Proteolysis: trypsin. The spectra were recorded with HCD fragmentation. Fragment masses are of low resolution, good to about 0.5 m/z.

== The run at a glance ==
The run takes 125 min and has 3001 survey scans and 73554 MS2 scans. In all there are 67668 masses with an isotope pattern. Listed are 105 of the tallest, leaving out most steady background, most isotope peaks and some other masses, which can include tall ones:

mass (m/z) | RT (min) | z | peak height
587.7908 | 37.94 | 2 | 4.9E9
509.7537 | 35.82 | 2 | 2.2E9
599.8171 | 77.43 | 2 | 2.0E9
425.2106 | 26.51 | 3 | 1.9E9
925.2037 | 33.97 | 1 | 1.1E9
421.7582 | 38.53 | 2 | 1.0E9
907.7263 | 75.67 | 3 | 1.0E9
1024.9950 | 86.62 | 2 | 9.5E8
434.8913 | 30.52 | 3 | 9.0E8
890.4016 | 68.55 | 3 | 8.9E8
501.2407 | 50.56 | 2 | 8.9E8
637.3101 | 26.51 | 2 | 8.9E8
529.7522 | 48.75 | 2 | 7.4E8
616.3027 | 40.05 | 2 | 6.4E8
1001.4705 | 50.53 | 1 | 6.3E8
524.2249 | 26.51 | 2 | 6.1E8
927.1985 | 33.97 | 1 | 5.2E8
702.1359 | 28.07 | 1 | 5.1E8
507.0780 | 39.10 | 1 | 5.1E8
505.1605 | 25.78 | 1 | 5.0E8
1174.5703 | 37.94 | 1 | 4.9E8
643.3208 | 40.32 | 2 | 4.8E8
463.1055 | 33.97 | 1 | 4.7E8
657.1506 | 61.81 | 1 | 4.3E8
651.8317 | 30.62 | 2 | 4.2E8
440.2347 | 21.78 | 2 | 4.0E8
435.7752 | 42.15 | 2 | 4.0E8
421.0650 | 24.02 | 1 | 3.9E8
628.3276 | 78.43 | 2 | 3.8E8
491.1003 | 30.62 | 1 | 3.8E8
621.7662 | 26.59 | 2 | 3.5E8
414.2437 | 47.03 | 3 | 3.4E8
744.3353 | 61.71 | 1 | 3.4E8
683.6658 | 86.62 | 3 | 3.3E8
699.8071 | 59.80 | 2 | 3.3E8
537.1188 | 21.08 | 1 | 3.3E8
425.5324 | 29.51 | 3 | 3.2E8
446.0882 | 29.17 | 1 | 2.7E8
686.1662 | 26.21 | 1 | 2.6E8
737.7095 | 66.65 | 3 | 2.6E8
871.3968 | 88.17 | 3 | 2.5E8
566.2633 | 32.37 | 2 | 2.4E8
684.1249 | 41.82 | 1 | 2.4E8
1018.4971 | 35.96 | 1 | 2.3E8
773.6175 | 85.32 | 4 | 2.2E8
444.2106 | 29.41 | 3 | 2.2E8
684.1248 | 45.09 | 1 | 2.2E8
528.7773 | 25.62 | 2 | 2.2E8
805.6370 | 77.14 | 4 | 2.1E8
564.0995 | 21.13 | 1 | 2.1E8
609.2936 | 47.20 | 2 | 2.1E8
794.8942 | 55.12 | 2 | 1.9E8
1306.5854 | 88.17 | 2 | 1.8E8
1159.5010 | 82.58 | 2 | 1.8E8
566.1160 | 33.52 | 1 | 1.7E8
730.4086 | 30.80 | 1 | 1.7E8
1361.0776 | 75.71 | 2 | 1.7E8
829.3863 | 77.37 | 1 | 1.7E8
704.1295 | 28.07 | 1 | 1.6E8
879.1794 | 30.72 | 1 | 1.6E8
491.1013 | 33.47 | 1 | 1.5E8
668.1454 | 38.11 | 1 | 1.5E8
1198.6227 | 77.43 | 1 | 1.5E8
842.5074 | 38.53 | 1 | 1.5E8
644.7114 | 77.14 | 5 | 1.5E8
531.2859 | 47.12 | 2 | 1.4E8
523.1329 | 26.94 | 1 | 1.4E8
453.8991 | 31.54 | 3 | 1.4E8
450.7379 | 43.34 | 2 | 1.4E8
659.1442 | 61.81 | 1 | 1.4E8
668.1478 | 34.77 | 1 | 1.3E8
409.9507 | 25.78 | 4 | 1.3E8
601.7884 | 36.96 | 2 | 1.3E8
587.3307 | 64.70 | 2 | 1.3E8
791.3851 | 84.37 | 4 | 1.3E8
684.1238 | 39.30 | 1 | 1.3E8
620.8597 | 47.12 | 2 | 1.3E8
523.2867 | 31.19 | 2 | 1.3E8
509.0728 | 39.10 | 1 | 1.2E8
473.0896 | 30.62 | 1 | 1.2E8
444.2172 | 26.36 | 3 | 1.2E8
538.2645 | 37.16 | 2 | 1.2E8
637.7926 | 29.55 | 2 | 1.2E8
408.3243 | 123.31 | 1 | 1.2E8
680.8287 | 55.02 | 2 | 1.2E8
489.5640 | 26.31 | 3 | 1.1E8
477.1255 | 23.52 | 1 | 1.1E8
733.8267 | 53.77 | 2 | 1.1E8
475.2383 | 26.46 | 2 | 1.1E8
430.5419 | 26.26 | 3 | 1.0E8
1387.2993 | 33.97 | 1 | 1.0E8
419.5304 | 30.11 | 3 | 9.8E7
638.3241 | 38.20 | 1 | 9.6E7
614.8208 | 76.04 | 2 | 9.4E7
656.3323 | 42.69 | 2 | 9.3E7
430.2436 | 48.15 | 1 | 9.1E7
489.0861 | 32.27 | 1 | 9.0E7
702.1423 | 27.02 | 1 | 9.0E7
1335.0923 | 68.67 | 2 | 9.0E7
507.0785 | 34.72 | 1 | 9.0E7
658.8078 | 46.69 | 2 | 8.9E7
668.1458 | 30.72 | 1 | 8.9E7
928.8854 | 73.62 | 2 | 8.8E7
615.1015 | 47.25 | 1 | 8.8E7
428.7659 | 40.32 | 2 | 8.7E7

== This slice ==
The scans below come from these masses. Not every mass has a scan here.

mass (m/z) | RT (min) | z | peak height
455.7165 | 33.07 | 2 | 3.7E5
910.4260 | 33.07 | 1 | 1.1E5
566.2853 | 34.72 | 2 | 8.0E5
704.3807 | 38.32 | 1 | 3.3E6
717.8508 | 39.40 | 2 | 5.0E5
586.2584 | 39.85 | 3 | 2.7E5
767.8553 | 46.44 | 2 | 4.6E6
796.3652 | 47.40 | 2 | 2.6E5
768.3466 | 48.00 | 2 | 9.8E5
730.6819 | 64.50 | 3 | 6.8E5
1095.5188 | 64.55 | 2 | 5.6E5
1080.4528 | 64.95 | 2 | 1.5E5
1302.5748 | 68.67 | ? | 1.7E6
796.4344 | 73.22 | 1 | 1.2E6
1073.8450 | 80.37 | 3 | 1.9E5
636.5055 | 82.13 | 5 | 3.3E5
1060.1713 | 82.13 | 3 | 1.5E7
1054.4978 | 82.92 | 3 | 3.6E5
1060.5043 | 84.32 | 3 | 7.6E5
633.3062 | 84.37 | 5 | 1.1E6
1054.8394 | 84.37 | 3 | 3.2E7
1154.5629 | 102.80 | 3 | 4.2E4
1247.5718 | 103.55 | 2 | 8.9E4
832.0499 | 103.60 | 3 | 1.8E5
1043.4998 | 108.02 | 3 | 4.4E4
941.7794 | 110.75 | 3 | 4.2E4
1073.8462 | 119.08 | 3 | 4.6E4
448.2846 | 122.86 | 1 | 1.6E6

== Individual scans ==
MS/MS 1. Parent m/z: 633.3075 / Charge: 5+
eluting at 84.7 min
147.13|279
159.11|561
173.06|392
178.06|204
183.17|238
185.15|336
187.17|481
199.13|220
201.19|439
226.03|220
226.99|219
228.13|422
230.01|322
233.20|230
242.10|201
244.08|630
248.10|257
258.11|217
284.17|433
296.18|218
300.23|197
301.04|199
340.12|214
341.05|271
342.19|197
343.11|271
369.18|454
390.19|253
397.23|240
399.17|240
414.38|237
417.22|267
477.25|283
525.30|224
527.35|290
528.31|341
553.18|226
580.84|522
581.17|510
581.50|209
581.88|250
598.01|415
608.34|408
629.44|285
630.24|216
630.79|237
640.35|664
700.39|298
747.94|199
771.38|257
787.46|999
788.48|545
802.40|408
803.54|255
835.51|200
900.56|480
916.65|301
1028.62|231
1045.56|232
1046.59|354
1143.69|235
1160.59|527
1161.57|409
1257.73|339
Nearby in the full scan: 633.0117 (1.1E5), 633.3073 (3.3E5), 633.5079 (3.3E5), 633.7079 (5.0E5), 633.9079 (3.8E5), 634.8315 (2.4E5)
Annotated peaks: y1 = 147.13; y2-NH3 = 201.19; b2 = 244.08; y4 = 390.19; y5 = 477.25; b5 = 527.35; y11(2+) = 580.84; y6 = 608.34; b11(2+) = 629.44; b6 = 640.35; b14(2+) = 771.38; b7 = 787.46; b7 iso1 = 788.48; y8 = 802.40; y8 iso1 = 803.54; b15(2+) = 835.51; b8 = 900.56; y9 = 916.65; b9 = 1028.62; y10 = 1045.56; b10 = 1143.69; y11 = 1160.59; y11 iso1 = 1161.57; b11 = 1257.73
What it could be:
  KDPEGLFLQDNIVAEFSVDENGHMSATAK, 0.99

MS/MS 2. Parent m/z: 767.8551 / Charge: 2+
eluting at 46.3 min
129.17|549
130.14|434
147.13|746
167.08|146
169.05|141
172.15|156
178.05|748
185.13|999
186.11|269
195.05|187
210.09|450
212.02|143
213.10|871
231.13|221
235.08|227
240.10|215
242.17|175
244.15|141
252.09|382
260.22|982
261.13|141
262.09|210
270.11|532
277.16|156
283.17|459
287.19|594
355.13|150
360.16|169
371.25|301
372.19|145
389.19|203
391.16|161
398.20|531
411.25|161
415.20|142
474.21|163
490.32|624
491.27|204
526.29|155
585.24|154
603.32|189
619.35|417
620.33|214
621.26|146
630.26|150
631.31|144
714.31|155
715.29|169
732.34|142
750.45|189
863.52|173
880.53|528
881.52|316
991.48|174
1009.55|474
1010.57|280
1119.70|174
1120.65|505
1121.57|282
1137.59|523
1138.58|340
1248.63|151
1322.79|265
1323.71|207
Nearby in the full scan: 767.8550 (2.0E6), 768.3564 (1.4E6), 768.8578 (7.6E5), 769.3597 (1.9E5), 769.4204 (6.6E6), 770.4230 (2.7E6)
Annotated peaks: y1-H2O = 129.17; y1 = 147.13; a2 = 185.13; b2-H2O = 195.05; b2 = 213.10; a3 or y2-H2O = 242.17; b3-H2O = 252.09; y2 = 260.22; b3 = 270.11; y3-H2O = 371.25; y3 = 389.19; b4 = 398.20; y4 = 490.32; y4 iso1 = 491.27; b5 = 526.29; y5 = 619.35; y5 iso1 = 620.33; y7 = 880.53; y7 iso1 = 881.52; y8-H2O = 991.48; y8 = 1009.55; y8 iso1 = 1010.57; y9 = 1137.59; y9 iso1 = 1138.58; y10-NH3 = 1248.63; y11 = 1322.79; y11 iso1 = 1323.71
What it could be:
  DPGQQENFETELK, 0.99

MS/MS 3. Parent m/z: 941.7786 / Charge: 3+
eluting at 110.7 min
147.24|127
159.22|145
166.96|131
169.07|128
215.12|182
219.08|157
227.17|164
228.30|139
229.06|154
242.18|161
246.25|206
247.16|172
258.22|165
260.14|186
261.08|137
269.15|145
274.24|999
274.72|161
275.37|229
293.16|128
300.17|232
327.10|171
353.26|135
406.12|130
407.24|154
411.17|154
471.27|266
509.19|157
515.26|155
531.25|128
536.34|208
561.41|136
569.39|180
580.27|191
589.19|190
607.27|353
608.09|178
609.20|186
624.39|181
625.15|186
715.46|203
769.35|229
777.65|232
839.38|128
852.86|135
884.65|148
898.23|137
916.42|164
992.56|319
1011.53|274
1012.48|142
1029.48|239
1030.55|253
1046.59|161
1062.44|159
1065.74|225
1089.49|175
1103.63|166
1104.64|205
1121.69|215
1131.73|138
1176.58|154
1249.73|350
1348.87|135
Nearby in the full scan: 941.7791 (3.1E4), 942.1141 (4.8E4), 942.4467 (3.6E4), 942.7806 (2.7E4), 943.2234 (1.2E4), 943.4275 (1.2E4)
Annotated peaks: y1 = 147.24; y2-H2O = 242.18; y2 = 260.14; b2-H2O = 274.24; y3 = 407.24; b4 = 509.19; y4 = 536.34; b5-NH3 = 607.27; b5-NH3 iso1 = 608.09; b5 = 624.39; b6-H2O = 769.35; y6 = 777.65; b14(2+) = 852.86; y15(2+) = 898.23; b7 or b15(2+) = 916.42; y8 = 992.56; b8-H2O = 1011.53; b8 = 1029.48; y9-NH3 = 1103.63; b9 = 1176.58; y10 = 1249.73; y11 = 1348.87
What it could be:
  QYC(cam)GDYELFVEAVEQNTLQEFLK, 0.99

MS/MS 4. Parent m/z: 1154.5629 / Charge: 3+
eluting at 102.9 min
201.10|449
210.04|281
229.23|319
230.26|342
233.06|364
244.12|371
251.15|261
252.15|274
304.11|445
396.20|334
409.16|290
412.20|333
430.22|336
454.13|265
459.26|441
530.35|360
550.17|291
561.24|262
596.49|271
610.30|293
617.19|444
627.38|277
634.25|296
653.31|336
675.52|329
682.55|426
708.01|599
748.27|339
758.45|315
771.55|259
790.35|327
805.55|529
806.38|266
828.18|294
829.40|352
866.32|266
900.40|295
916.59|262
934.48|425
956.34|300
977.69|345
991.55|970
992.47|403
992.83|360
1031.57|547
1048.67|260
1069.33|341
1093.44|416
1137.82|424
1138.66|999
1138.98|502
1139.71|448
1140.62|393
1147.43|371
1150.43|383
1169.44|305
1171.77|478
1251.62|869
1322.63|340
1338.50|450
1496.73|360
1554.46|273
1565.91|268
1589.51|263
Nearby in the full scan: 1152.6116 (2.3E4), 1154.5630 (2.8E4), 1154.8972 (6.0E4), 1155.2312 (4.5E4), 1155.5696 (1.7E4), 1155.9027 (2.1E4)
Annotated peaks: y2 = 304.11; b4-H2O = 396.20; b5-NH3 = 454.13; y6 = 748.27; y7 = 805.55; y7 iso1 = 806.38; y8-H2O or b9-H2O = 916.59; y8 or b9 = 934.48; y9 = 991.55; y9 iso1 = 992.47; y10 = 1138.66; y11 = 1251.62; y12 = 1322.63; y29(2+) = 1496.73; y15 = 1565.91; y31(2+) = 1589.51
What it could be:
  GLNEGTQYALSVTALYASGAGDALFGEGTTLEER, 0.90

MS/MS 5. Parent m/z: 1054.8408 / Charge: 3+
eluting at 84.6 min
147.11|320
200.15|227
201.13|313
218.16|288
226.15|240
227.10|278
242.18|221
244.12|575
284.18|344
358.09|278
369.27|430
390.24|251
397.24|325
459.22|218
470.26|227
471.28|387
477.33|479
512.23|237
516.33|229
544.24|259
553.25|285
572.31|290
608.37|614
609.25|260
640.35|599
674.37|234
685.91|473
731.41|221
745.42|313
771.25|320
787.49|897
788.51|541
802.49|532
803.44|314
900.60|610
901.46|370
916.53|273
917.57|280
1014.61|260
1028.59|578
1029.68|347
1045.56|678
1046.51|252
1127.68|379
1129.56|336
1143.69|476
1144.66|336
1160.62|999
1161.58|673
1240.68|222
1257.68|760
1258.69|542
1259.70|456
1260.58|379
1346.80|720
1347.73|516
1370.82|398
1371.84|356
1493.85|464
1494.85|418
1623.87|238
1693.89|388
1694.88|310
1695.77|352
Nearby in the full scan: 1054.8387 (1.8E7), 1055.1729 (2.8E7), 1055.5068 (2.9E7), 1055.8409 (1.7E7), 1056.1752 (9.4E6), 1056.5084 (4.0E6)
The same neutral mass as scan 1, at another charge and at about the same time. The peaks in common include scan 1's y1, y4, y5, y6, y8, y9, y10 and y11.
Annotated peaks: y1 = 147.11; y2-H2O = 200.15; y2 = 218.16; b2-H2O = 226.15; b2-NH3 = 227.10; b2 = 244.12; y4 = 390.24; y9(2+) or y5-H2O = 459.22; b4 = 470.26; y5 = 477.33; b10(2+) = 572.31; y6 = 608.37; y6 iso1 = 609.25; b6 = 640.35; b12(2+) = 685.91; y7 = 745.42; b14(2+) = 771.25; b7 = 787.49; b7 iso1 = 788.51; y8 = 802.49; y8 iso1 = 803.44; b8 = 900.60; b8 iso1 = 901.46; y9 = 916.53; b9 = 1028.59; b9 iso1 = 1029.68; y10 = 1045.56; y10 iso1 = 1046.51; b10 = 1143.69; b10 iso1 = 1144.66; y11 = 1160.62; y11 iso1 = 1161.58; b11-NH3 = 1240.68; b11 = 1257.68; b11 iso1 = 1258.69; y12 = 1259.70; y12 iso1 = 1260.58; y13 = 1346.80; y13 iso1 = 1347.73; b12 = 1370.82; b12 iso1 = 1371.84; y14 = 1493.85; y14 iso1 = 1494.85; y16 = 1693.89; y16 iso1 = 1694.88
What it could be:
  KDPEGLFLQDNIVAEFSVDENGHMSATAK, 0.99

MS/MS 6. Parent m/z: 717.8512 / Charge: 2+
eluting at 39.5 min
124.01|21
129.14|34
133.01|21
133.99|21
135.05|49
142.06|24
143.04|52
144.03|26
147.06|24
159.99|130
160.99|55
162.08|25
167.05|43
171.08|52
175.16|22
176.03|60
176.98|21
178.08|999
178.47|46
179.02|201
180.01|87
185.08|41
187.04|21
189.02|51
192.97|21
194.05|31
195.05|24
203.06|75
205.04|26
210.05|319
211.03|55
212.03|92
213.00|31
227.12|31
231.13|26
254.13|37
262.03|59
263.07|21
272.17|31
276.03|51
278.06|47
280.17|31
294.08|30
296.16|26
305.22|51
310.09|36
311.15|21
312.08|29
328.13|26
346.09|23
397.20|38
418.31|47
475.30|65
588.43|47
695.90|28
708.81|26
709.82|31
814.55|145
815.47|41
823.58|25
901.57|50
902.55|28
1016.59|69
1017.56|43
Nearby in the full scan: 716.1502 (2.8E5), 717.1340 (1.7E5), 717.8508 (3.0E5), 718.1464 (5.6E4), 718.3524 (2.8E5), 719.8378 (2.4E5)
Annotated peaks: y1-H2O = 129.14; y1 = 147.06; b2-H2O = 171.08; y2-NH3 = 231.13; b3-H2O = 272.17; y3 = 305.22; y4 = 418.31; y5 = 475.30; y6 = 588.43; y8 = 814.55; y8 iso1 = 815.47; y9 = 901.57; y9 iso1 = 902.55; y10 = 1016.59
What it could be:
  STTEDSPELGIGTK, 0.99

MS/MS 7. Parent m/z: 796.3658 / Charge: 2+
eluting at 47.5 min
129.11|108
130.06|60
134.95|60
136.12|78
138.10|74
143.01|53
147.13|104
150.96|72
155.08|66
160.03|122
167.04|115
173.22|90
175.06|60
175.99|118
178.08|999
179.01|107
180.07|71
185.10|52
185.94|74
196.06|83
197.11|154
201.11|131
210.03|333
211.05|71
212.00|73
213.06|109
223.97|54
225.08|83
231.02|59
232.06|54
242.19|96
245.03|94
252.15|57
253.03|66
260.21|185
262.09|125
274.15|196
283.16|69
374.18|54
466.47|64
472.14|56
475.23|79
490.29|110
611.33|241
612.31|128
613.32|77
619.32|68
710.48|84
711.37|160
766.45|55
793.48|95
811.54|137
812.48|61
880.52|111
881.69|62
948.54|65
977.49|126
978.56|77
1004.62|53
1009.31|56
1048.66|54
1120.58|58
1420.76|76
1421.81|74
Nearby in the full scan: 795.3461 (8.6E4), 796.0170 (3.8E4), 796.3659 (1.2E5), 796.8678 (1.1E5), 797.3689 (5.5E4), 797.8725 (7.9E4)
Annotated peaks: y1-H2O = 129.11; y1 = 147.13; b1 = 173.22; y2-H2O or a2 = 242.19; b2-H2O = 252.15; y2 = 260.21; y4 = 490.29; y5 = 619.32; y12(2+) = 710.48; y6 = 766.45; y7 = 880.52; y7 iso1 = 881.69; y9-NH3 = 1120.58
What it could be:
  (cam)-DPGQQENFETELK, 0.25
  D(cam)PGQQENFETELK, 0.05
The site of the modification is ambiguous.

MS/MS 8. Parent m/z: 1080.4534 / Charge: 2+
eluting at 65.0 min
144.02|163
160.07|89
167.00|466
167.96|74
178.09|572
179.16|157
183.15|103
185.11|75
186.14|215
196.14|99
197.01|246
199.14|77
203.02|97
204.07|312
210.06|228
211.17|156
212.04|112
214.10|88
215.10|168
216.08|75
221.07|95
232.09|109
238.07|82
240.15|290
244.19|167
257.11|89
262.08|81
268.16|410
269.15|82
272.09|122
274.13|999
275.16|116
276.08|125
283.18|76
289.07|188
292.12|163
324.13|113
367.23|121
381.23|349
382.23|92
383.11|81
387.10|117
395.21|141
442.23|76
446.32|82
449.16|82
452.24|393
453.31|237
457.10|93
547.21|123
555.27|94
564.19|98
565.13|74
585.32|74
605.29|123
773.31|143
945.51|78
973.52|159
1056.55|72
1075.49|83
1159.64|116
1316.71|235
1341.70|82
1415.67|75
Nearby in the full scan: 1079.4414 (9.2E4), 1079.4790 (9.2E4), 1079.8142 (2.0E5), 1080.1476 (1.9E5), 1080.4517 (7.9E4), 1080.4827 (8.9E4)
Annotated peaks: a2 = 289.07; b3 = 446.32; y3 = 457.10; b4 = 547.21; y4 = 585.32; b6 = 773.31; a8 = 945.51; b8 or y7 = 973.52; b9-H2O = 1056.55; b11 = 1316.71; b12 = 1415.67
What it could be:
  RC(cam)ETPESLTLEVC(cam)QC(cam)DY, 0.80

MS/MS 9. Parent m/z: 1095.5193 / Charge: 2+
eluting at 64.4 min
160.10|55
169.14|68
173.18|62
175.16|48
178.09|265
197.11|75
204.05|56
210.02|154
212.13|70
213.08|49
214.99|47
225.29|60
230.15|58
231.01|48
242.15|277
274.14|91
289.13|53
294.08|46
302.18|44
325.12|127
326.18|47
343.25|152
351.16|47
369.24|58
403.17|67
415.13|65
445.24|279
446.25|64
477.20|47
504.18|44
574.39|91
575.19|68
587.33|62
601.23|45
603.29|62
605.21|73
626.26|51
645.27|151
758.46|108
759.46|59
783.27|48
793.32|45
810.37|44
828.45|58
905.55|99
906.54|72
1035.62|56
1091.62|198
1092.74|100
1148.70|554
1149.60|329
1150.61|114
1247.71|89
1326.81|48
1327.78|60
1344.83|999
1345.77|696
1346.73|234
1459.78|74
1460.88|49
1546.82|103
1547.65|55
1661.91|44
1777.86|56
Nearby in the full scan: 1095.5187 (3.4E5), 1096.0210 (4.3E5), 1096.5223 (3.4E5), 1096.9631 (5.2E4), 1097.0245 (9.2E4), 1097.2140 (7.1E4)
Annotated peaks: y1 = 175.16; b2-NH3 = 225.29; b2 = 242.15; y2 = 274.14; b3-H2O = 325.12; b3 = 343.25; y5 = 445.24; y5 iso1 = 446.25; y6 = 574.39; b6-H2O = 626.26; y7 = 645.27; y8 = 758.46; y8 iso1 = 759.46; b8-H2O = 828.45; y9 = 905.55; y9 iso1 = 906.54; y11 = 1091.62; y11 iso1 = 1092.74; y12 = 1148.70; y12 iso1 = 1149.60; y13 = 1247.71; y14-H2O = 1326.81; y14-NH3 = 1327.78; y14 = 1344.83; y14 iso1 = 1345.77; y15 = 1459.78; y15 iso1 = 1460.88; y16 = 1546.82; y16 iso1 = 1547.65; y17 = 1661.91
What it could be:
  IQTADDSDPVGGEFLAEGGGVR, 0.99

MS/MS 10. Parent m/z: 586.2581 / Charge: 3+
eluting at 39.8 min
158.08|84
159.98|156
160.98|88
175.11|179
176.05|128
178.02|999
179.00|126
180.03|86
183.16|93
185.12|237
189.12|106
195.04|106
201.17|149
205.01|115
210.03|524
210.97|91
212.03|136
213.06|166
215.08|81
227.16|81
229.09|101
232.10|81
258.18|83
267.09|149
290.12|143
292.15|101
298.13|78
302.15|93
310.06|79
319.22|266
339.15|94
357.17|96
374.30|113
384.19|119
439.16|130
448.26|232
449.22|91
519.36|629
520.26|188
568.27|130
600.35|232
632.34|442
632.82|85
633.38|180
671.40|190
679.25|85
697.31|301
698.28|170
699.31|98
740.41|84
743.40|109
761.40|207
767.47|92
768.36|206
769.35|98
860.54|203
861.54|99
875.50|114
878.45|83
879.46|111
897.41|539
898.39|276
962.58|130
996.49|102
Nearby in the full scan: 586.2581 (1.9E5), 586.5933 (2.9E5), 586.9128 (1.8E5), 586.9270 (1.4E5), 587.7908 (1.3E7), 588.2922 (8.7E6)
Annotated peaks: y1 = 175.11; y2 = 232.10; b2 = 267.09; y3-NH3 = 302.15; y3 = 319.22; b4 = 439.16; y4 = 448.26; y5 = 519.36; y5 iso1 = 520.26; b5 = 568.27; y6 = 632.34; b6-H2O = 679.25; b6 = 697.31; b6 iso1 = 698.28; y7-H2O = 743.40; y7 = 761.40; b7 = 768.36; b7 iso1 = 769.35; y8 = 860.54; y8 iso1 = 861.54; b8 = 897.41; b8 iso1 = 898.39; b9 = 996.49
What it could be:
  HEGDEEAEVELAESGR, 0.99

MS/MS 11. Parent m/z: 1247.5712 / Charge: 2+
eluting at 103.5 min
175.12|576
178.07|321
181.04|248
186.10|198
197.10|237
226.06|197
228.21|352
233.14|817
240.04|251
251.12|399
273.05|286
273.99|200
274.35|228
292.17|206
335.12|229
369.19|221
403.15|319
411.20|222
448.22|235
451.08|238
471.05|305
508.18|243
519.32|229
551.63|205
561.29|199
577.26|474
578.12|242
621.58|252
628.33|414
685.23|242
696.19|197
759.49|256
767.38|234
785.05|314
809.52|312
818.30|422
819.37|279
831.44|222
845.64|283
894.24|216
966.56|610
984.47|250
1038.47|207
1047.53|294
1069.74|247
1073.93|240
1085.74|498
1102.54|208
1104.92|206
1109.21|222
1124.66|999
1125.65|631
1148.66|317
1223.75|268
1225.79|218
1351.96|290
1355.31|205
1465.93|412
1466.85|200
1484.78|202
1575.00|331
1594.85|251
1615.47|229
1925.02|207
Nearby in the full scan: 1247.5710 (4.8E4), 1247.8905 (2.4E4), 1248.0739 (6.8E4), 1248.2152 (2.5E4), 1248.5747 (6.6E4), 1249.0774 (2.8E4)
Annotated peaks: y1 = 175.12; b3 = 274.35; y2 = 335.12; y3 = 448.22; y4 = 577.26; y4 iso1 = 578.12; a8 = 759.49; y14-H2O(2+) = 845.64; y7 = 966.56; y9 = 1124.66; y9 iso1 = 1125.65; y10 = 1223.75; y11 = 1351.96; y12 = 1465.93; y12 iso1 = 1466.85; y13 = 1594.85; y16 = 1925.02
What it could be:
  GSEQPAGC(cam)LENQVSAFLEEIC(cam)R, 0.99

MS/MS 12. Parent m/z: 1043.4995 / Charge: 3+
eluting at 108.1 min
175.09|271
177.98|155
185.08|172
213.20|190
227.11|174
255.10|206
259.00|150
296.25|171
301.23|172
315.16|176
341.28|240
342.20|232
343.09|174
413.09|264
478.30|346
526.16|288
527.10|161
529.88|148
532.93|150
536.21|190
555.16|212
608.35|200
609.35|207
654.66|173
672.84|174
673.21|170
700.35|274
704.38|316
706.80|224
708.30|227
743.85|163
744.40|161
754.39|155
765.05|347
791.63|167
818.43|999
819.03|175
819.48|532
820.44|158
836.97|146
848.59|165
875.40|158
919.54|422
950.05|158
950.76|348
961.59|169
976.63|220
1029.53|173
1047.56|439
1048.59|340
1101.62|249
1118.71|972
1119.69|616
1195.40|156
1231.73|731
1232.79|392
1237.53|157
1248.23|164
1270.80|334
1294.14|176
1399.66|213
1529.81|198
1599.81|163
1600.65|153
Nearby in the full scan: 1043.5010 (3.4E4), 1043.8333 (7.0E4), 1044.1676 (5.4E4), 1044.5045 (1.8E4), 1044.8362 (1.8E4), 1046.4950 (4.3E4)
Annotated peaks: y1 = 175.09; b2 = 185.08; y4 = 478.30; b5 = 526.16; y12(2+) = 672.84; b12(2+) = 700.35; y6-NH3 = 704.38; b13(2+) = 765.05; b14-H2O(2+) = 791.63; y7 = 818.43; y8 = 919.54; y9-H2O = 1029.53; y9 = 1047.56; y9 iso1 = 1048.59; y10-NH3 = 1101.62; y10 = 1118.71; y10 iso1 = 1119.69; y11 = 1231.73; y11 iso1 = 1232.79; b11 = 1270.80; b12 = 1399.66; y14 = 1529.81; b14 = 1599.81; b14 iso1 = 1600.65
What it could be:
  (ac)-AAPDELAFHEFEEAANLLAQTPNETTTR, 0.99

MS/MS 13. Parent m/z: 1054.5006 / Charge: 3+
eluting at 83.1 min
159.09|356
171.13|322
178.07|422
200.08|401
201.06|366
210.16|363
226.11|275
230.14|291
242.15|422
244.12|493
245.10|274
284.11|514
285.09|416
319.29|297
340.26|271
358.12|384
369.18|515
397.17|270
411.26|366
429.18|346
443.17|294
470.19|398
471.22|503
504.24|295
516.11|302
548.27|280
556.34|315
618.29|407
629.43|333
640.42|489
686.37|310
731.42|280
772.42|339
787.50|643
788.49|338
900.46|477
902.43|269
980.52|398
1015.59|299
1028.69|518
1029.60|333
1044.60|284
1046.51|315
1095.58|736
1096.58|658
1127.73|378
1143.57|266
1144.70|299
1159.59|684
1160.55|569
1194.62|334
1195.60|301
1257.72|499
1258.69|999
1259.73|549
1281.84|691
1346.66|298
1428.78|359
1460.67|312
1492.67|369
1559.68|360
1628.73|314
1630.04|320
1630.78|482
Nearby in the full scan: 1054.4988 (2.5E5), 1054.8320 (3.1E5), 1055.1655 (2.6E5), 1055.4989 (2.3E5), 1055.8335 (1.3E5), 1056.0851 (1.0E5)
Relative to scan 5, this peptide measures about 1.02 Da lighter. Recurring here: that scan's b2, b4, b6, b7, b8, b9, b10 and b11.
Annotated peaks: b3(2+) = 171.13; b2-H2O = 226.11; b2 = 244.12; y3 = 319.29; b4 = 470.19; b11(2+) = 629.43; b6 = 640.42; b7 = 787.50; b7 iso1 = 788.49; b8 = 900.46; b9 = 1028.69; b9 iso1 = 1029.60; y10 = 1044.60; b10 = 1143.57; y11 = 1159.59; y11 iso1 = 1160.55; b11 = 1257.72; y12 = 1258.69; y12 iso1 = 1259.73; y25(2+) = 1346.66; y14 = 1492.67
What it could be:
  KDPEGLFLQDNIVAEFSVDEN(-nh3)GHM(ox)SATAK, 0.60

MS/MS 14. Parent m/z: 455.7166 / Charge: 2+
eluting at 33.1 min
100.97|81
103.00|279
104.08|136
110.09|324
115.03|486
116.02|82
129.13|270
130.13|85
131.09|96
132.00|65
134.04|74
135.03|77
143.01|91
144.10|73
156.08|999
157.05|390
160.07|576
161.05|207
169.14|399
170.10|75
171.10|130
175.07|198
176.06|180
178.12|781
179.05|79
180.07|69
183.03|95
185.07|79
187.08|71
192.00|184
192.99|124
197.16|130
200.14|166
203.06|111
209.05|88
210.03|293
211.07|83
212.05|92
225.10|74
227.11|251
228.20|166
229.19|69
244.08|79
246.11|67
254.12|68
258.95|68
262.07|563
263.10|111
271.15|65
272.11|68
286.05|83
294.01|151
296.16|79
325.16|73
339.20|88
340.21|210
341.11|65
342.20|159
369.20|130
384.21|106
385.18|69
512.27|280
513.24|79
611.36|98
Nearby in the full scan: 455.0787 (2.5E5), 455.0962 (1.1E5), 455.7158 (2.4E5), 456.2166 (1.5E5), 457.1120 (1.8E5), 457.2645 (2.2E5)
Annotated peaks: immonium H = 110.09; y1 = 156.08; a2 = 175.07; b2-H2O = 185.07; b2 = 203.06; y2-H2O = 209.05; y2 = 227.11; a3 = 272.11; y3 = 340.21; y5 = 512.27; y5 iso1 = 513.24; y6 = 611.36
What it could be:
  SDPVGDLAH, 0.99

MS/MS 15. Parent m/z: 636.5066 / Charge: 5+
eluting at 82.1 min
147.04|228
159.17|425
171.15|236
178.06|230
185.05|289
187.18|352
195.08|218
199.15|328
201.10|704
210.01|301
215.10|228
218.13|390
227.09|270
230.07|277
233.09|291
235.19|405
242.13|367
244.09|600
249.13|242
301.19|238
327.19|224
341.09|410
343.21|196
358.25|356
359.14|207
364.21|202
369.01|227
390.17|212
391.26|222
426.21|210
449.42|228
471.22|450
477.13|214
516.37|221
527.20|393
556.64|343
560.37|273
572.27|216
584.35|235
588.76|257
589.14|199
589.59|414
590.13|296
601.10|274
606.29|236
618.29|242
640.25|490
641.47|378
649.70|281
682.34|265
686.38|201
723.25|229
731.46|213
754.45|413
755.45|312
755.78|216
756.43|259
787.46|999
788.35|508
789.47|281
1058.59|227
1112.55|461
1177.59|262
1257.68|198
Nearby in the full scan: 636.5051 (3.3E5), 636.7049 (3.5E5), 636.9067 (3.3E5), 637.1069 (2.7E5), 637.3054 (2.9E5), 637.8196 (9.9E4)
Against scan 1, the neutral mass is about 16.00 Da heavier. Shared peaks include that scan's b2, b5, b6, b7, b11, y1, y4 and y5. Shifted by that mass, divided by the ion's charge: scan 1's y11(2+) to 588.76.
Annotated peaks: y1 = 147.04; b3(2+) = 171.15; y2-NH3 = 201.10; y2 = 218.13; b2-NH3 = 227.09; b2 = 244.09; y3-H2O = 301.19; b3 = 341.09; y4 = 390.17; y5 = 477.13; b5 = 527.20; b10(2+) = 572.27; y11(2+) = 588.76; y6-H2O = 606.29; b6 = 640.25; y14(2+) = 755.78; b7 = 787.46; b7 iso1 = 788.35; b11 = 1257.68
What it could be:
  KDPEGLFLQDNIVAEFSVDENGHM(ox)SATAK, 0.98

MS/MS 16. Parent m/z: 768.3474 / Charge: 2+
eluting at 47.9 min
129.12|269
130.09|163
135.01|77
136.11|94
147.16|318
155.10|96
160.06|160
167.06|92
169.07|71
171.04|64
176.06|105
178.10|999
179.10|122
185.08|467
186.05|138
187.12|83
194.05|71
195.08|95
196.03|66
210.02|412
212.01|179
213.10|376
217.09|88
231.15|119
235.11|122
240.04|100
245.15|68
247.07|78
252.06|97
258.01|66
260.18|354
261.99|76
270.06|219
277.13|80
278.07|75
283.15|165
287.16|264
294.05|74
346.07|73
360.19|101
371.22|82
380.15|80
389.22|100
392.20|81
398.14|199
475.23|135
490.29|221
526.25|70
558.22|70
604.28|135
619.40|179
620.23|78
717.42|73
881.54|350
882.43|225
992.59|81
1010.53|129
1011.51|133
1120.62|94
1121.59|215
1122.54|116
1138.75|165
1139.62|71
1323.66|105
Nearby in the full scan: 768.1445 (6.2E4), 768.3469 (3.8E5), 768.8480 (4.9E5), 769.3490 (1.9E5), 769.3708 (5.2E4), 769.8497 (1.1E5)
Relative to scan 2, this peptide measures about 0.98 Da heavier. The peaks in common include scan 2's b3, b4, b5, y1, y2, y3, y4 and y5.
Annotated peaks: y1-H2O = 129.12; y1 = 147.16; a2 = 185.08; b2-H2O = 195.08; b2 = 213.10; b3-H2O = 252.06; y2 = 260.18; b3 = 270.06; y3-H2O = 371.22; b4-H2O = 380.15; y3 = 389.22; b4 = 398.14; y4 = 490.29; b5 = 526.25; y5 = 619.40; y5 iso1 = 620.23; y7 = 881.54; y7 iso1 = 882.43; y8 = 1010.53; y9-H2O = 1120.62; y9-NH3 = 1121.59; y9-NH3 iso1 = 1122.54; y11 = 1323.66
What it could be:
  DPGQQEN(deam)FETELK, 0.95

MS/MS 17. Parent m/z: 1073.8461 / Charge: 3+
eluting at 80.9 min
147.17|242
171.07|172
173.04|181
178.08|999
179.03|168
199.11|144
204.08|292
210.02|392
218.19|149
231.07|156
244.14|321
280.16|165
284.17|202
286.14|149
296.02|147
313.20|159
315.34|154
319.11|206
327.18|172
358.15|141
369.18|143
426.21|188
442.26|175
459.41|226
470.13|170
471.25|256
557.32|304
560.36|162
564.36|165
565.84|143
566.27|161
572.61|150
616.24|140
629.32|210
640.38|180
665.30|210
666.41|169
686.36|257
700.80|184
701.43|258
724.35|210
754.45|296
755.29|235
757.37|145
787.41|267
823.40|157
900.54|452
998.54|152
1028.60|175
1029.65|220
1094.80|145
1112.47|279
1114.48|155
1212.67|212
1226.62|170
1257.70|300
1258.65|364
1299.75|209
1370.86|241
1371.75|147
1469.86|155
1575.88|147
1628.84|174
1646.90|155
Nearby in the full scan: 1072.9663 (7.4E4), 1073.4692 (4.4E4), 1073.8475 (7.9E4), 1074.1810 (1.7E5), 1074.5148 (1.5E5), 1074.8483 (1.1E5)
Compared with scan 1, the neutral mass is about 57.02 Da heavier. Shared peaks include that scan's b2, b6, b7, b8, b9, b11, b11(2+) and y1. Moved by the same mass: scan 1's y6 to 665.30.
Annotated peaks: y1 = 147.17; b3(2+) = 171.07; y2 = 218.19; b2 = 244.14; a3 = 313.20; y3 = 319.11; b4 = 470.13; b10(2+) = 572.61; b11(2+) = 629.32; b6 = 640.38; y6 = 665.30; b7 = 787.41; b8 = 900.54; b9 = 1028.60; b11 = 1257.70; b12 = 1370.86; b12 iso1 = 1371.75; b13 = 1469.86
What it could be:
  KDPEGLFLQDNIVAEFSVDENGHM(cam)SATAK, 0.60
  KDPEGLFLQDNIVAEFSVDENGH(cam)MSATAK, 0.05
The site of the modification is ambiguous.

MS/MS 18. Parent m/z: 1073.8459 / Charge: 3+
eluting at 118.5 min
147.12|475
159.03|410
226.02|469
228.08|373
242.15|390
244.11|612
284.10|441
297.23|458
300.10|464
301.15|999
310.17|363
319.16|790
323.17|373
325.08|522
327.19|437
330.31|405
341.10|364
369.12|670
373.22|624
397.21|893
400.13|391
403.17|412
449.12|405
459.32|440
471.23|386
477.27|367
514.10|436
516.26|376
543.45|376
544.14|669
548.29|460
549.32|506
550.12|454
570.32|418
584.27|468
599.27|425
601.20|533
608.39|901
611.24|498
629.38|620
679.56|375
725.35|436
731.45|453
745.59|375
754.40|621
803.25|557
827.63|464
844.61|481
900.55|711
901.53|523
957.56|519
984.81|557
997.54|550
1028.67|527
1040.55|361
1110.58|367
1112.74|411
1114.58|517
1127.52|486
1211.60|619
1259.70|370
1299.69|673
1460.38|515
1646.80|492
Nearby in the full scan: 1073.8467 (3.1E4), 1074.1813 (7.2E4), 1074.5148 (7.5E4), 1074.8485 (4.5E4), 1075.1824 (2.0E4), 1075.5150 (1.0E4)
Annotated peaks: y1 = 147.12; b2 = 301.15; y3 = 319.16; y5 = 477.27; b9(2+) = 543.45; b5 = 584.27; y6 = 608.39; y7 = 745.59; b7 = 844.61; b8 = 957.56; y12 = 1259.70; y27(2+) = 1460.38
What it could be:
  (cam)-KDPEGLFLQDNIVAEFSVDENGHMSATAK, 0.35

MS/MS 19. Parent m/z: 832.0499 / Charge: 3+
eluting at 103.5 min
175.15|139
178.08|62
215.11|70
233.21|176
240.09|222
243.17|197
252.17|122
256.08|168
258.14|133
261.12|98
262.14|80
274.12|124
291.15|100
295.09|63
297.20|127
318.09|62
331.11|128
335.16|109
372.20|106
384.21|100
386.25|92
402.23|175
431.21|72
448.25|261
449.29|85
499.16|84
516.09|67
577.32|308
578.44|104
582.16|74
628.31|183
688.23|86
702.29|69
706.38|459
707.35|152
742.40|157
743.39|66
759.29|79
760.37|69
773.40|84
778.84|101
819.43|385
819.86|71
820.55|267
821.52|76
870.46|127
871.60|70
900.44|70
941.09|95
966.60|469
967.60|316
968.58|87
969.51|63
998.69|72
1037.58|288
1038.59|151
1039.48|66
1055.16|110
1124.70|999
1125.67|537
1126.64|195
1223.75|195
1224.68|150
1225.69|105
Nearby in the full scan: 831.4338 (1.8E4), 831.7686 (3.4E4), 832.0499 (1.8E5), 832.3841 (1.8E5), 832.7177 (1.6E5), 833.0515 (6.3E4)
Same neutral mass as scan 11, in a different charge state and at about the same time. Shared peaks include that scan's b3, y1, y2, y3, y4, y7, y9 and y10.
Annotated peaks: y1 = 175.15; b3-H2O = 256.08; b3 = 274.12; y2-NH3 = 318.09; y2 = 335.16; b4-H2O = 384.21; b4 = 402.23; y3-NH3 = 431.21; y3 = 448.25; y3 iso1 = 449.29; b5 = 499.16; y4 = 577.32; y4 iso1 = 578.44; y5 = 706.38; y5 iso1 = 707.35; a8 = 759.29; y6 = 819.43; b9 = 900.44; y7 = 966.60; y7 iso1 = 967.60; y17(2+) = 998.69; y8 = 1037.58; y8 iso1 = 1038.59; y9 = 1124.70; y9 iso1 = 1125.67; y10 = 1223.75; y10 iso1 = 1224.68
What it could be:
  GSEQPAGC(cam)LENQVSAFLEEIC(cam)R, 0.99

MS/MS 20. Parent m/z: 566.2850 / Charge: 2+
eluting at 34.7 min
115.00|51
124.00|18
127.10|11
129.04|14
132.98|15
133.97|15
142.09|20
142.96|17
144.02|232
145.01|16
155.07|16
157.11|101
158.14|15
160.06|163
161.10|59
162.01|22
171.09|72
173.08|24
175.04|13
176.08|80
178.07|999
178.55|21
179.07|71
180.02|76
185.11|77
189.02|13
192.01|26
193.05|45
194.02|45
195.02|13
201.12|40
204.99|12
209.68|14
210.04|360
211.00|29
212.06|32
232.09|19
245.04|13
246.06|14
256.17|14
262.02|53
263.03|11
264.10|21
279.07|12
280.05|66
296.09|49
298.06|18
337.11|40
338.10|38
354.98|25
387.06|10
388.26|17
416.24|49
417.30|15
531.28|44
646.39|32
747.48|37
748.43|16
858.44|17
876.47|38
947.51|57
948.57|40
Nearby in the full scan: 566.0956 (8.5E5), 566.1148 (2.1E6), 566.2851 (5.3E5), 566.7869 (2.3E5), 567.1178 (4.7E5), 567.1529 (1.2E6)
Annotated peaks: a2 or y1-H2O = 157.11; b2 = 185.11; y4 = 416.24; y4 iso1 = 417.30; y5 = 531.28; y6 = 646.39; y7 = 747.48; y7 iso1 = 748.43; y8 = 876.47; y9 = 947.51; y9 iso1 = 948.57
What it could be:
  ALAETDDALGR, 0.90

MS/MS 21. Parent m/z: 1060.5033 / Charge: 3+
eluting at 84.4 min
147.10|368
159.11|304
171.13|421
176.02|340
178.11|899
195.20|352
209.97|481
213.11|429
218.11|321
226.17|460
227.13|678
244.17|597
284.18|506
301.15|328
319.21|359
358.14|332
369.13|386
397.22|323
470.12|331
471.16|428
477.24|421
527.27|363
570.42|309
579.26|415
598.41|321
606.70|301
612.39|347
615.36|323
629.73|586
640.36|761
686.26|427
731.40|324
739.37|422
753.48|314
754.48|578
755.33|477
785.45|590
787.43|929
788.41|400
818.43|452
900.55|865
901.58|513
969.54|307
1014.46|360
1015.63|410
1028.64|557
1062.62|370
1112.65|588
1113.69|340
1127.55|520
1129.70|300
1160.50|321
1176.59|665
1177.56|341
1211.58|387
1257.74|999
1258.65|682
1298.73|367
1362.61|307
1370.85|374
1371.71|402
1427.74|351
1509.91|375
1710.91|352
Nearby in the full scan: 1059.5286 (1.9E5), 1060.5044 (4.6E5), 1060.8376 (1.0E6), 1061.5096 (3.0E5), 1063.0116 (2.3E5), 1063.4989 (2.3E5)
Against scan 15, the neutral mass is about 0.99 Da heavier. Shared peaks include scan 15's b2, b3(2+), b5, b6, b7, y1, y2 and y5.
Annotated peaks: y1 = 147.10; b3(2+) = 171.13; y2 = 218.11; b2-H2O = 226.17; b2 = 244.17; y3 = 319.21; y5 = 477.24; b5 = 527.27; b6 = 640.36; b7 = 787.43; b7 iso1 = 788.41; y8 = 818.43; b8 = 900.55; b8 iso1 = 901.58; b9 = 1028.64; y11 = 1176.59; y11 iso1 = 1177.56; y13 = 1362.61; b12 = 1371.71
What it could be:
  KDPEGLFLQDN(deam)IVAEFSVDENGHM(ox)SATAK, 0.60
  KDPEGLFLQDNIVAEFSVDENGHM(ox)SATAK with an M+1 precursor, 0.15
  KDPEGLFLQDNIVAEFSVDEN(deam)GHM(ox)SATAK, 0.10

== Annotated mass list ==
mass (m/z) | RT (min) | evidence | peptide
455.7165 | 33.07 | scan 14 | SDPVGDLAH
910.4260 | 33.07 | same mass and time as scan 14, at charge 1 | SDPVGDLAH
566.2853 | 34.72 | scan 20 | ALAETDDALGR
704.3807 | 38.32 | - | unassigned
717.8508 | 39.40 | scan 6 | STTEDSPELGIGTK
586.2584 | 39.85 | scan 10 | HEGDEEAEVELAESGR
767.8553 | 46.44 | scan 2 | DPGQQENFETELK
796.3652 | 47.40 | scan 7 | (cam)-DPGQQENFETELK (only a guess)
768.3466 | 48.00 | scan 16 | DPGQQEN(deam)FETELK
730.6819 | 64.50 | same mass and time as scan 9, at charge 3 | IQTADDSDPVGGEFLAEGGGVR
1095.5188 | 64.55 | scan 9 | IQTADDSDPVGGEFLAEGGGVR
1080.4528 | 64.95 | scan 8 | RC(cam)ETPESLTLEVC(cam)QC(cam)DY (uncertain)
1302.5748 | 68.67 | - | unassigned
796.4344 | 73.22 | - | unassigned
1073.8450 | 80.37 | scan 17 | KDPEGLFLQDNIVAEFSVDENGHM(cam)SATAK (uncertain)
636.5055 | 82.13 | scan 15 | KDPEGLFLQDNIVAEFSVDENGHM(ox)SATAK
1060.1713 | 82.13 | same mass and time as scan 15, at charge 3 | KDPEGLFLQDNIVAEFSVDENGHM(ox)SATAK
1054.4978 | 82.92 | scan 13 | KDPEGLFLQDNIVAEFSVDEN(-nh3)GHM(ox)SATAK (uncertain)
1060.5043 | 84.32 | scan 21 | KDPEGLFLQDN(deam)IVAEFSVDENGHM(ox)SATAK (modification uncertain)
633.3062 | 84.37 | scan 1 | KDPEGLFLQDNIVAEFSVDENGHMSATAK
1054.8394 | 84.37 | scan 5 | KDPEGLFLQDNIVAEFSVDENGHMSATAK
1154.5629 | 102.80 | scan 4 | GLNEGTQYALSVTALYASGAGDALFGEGTTLEER
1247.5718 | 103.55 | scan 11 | GSEQPAGC(cam)LENQVSAFLEEIC(cam)R
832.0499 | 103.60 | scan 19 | GSEQPAGC(cam)LENQVSAFLEEIC(cam)R
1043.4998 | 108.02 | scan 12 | (ac)-AAPDELAFHEFEEAANLLAQTPNETTTR
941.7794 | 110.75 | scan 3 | QYC(cam)GDYELFVEAVEQNTLQEFLK
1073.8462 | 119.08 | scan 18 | (cam)-KDPEGLFLQDNIVAEFSVDENGHMSATAK (only a guess)
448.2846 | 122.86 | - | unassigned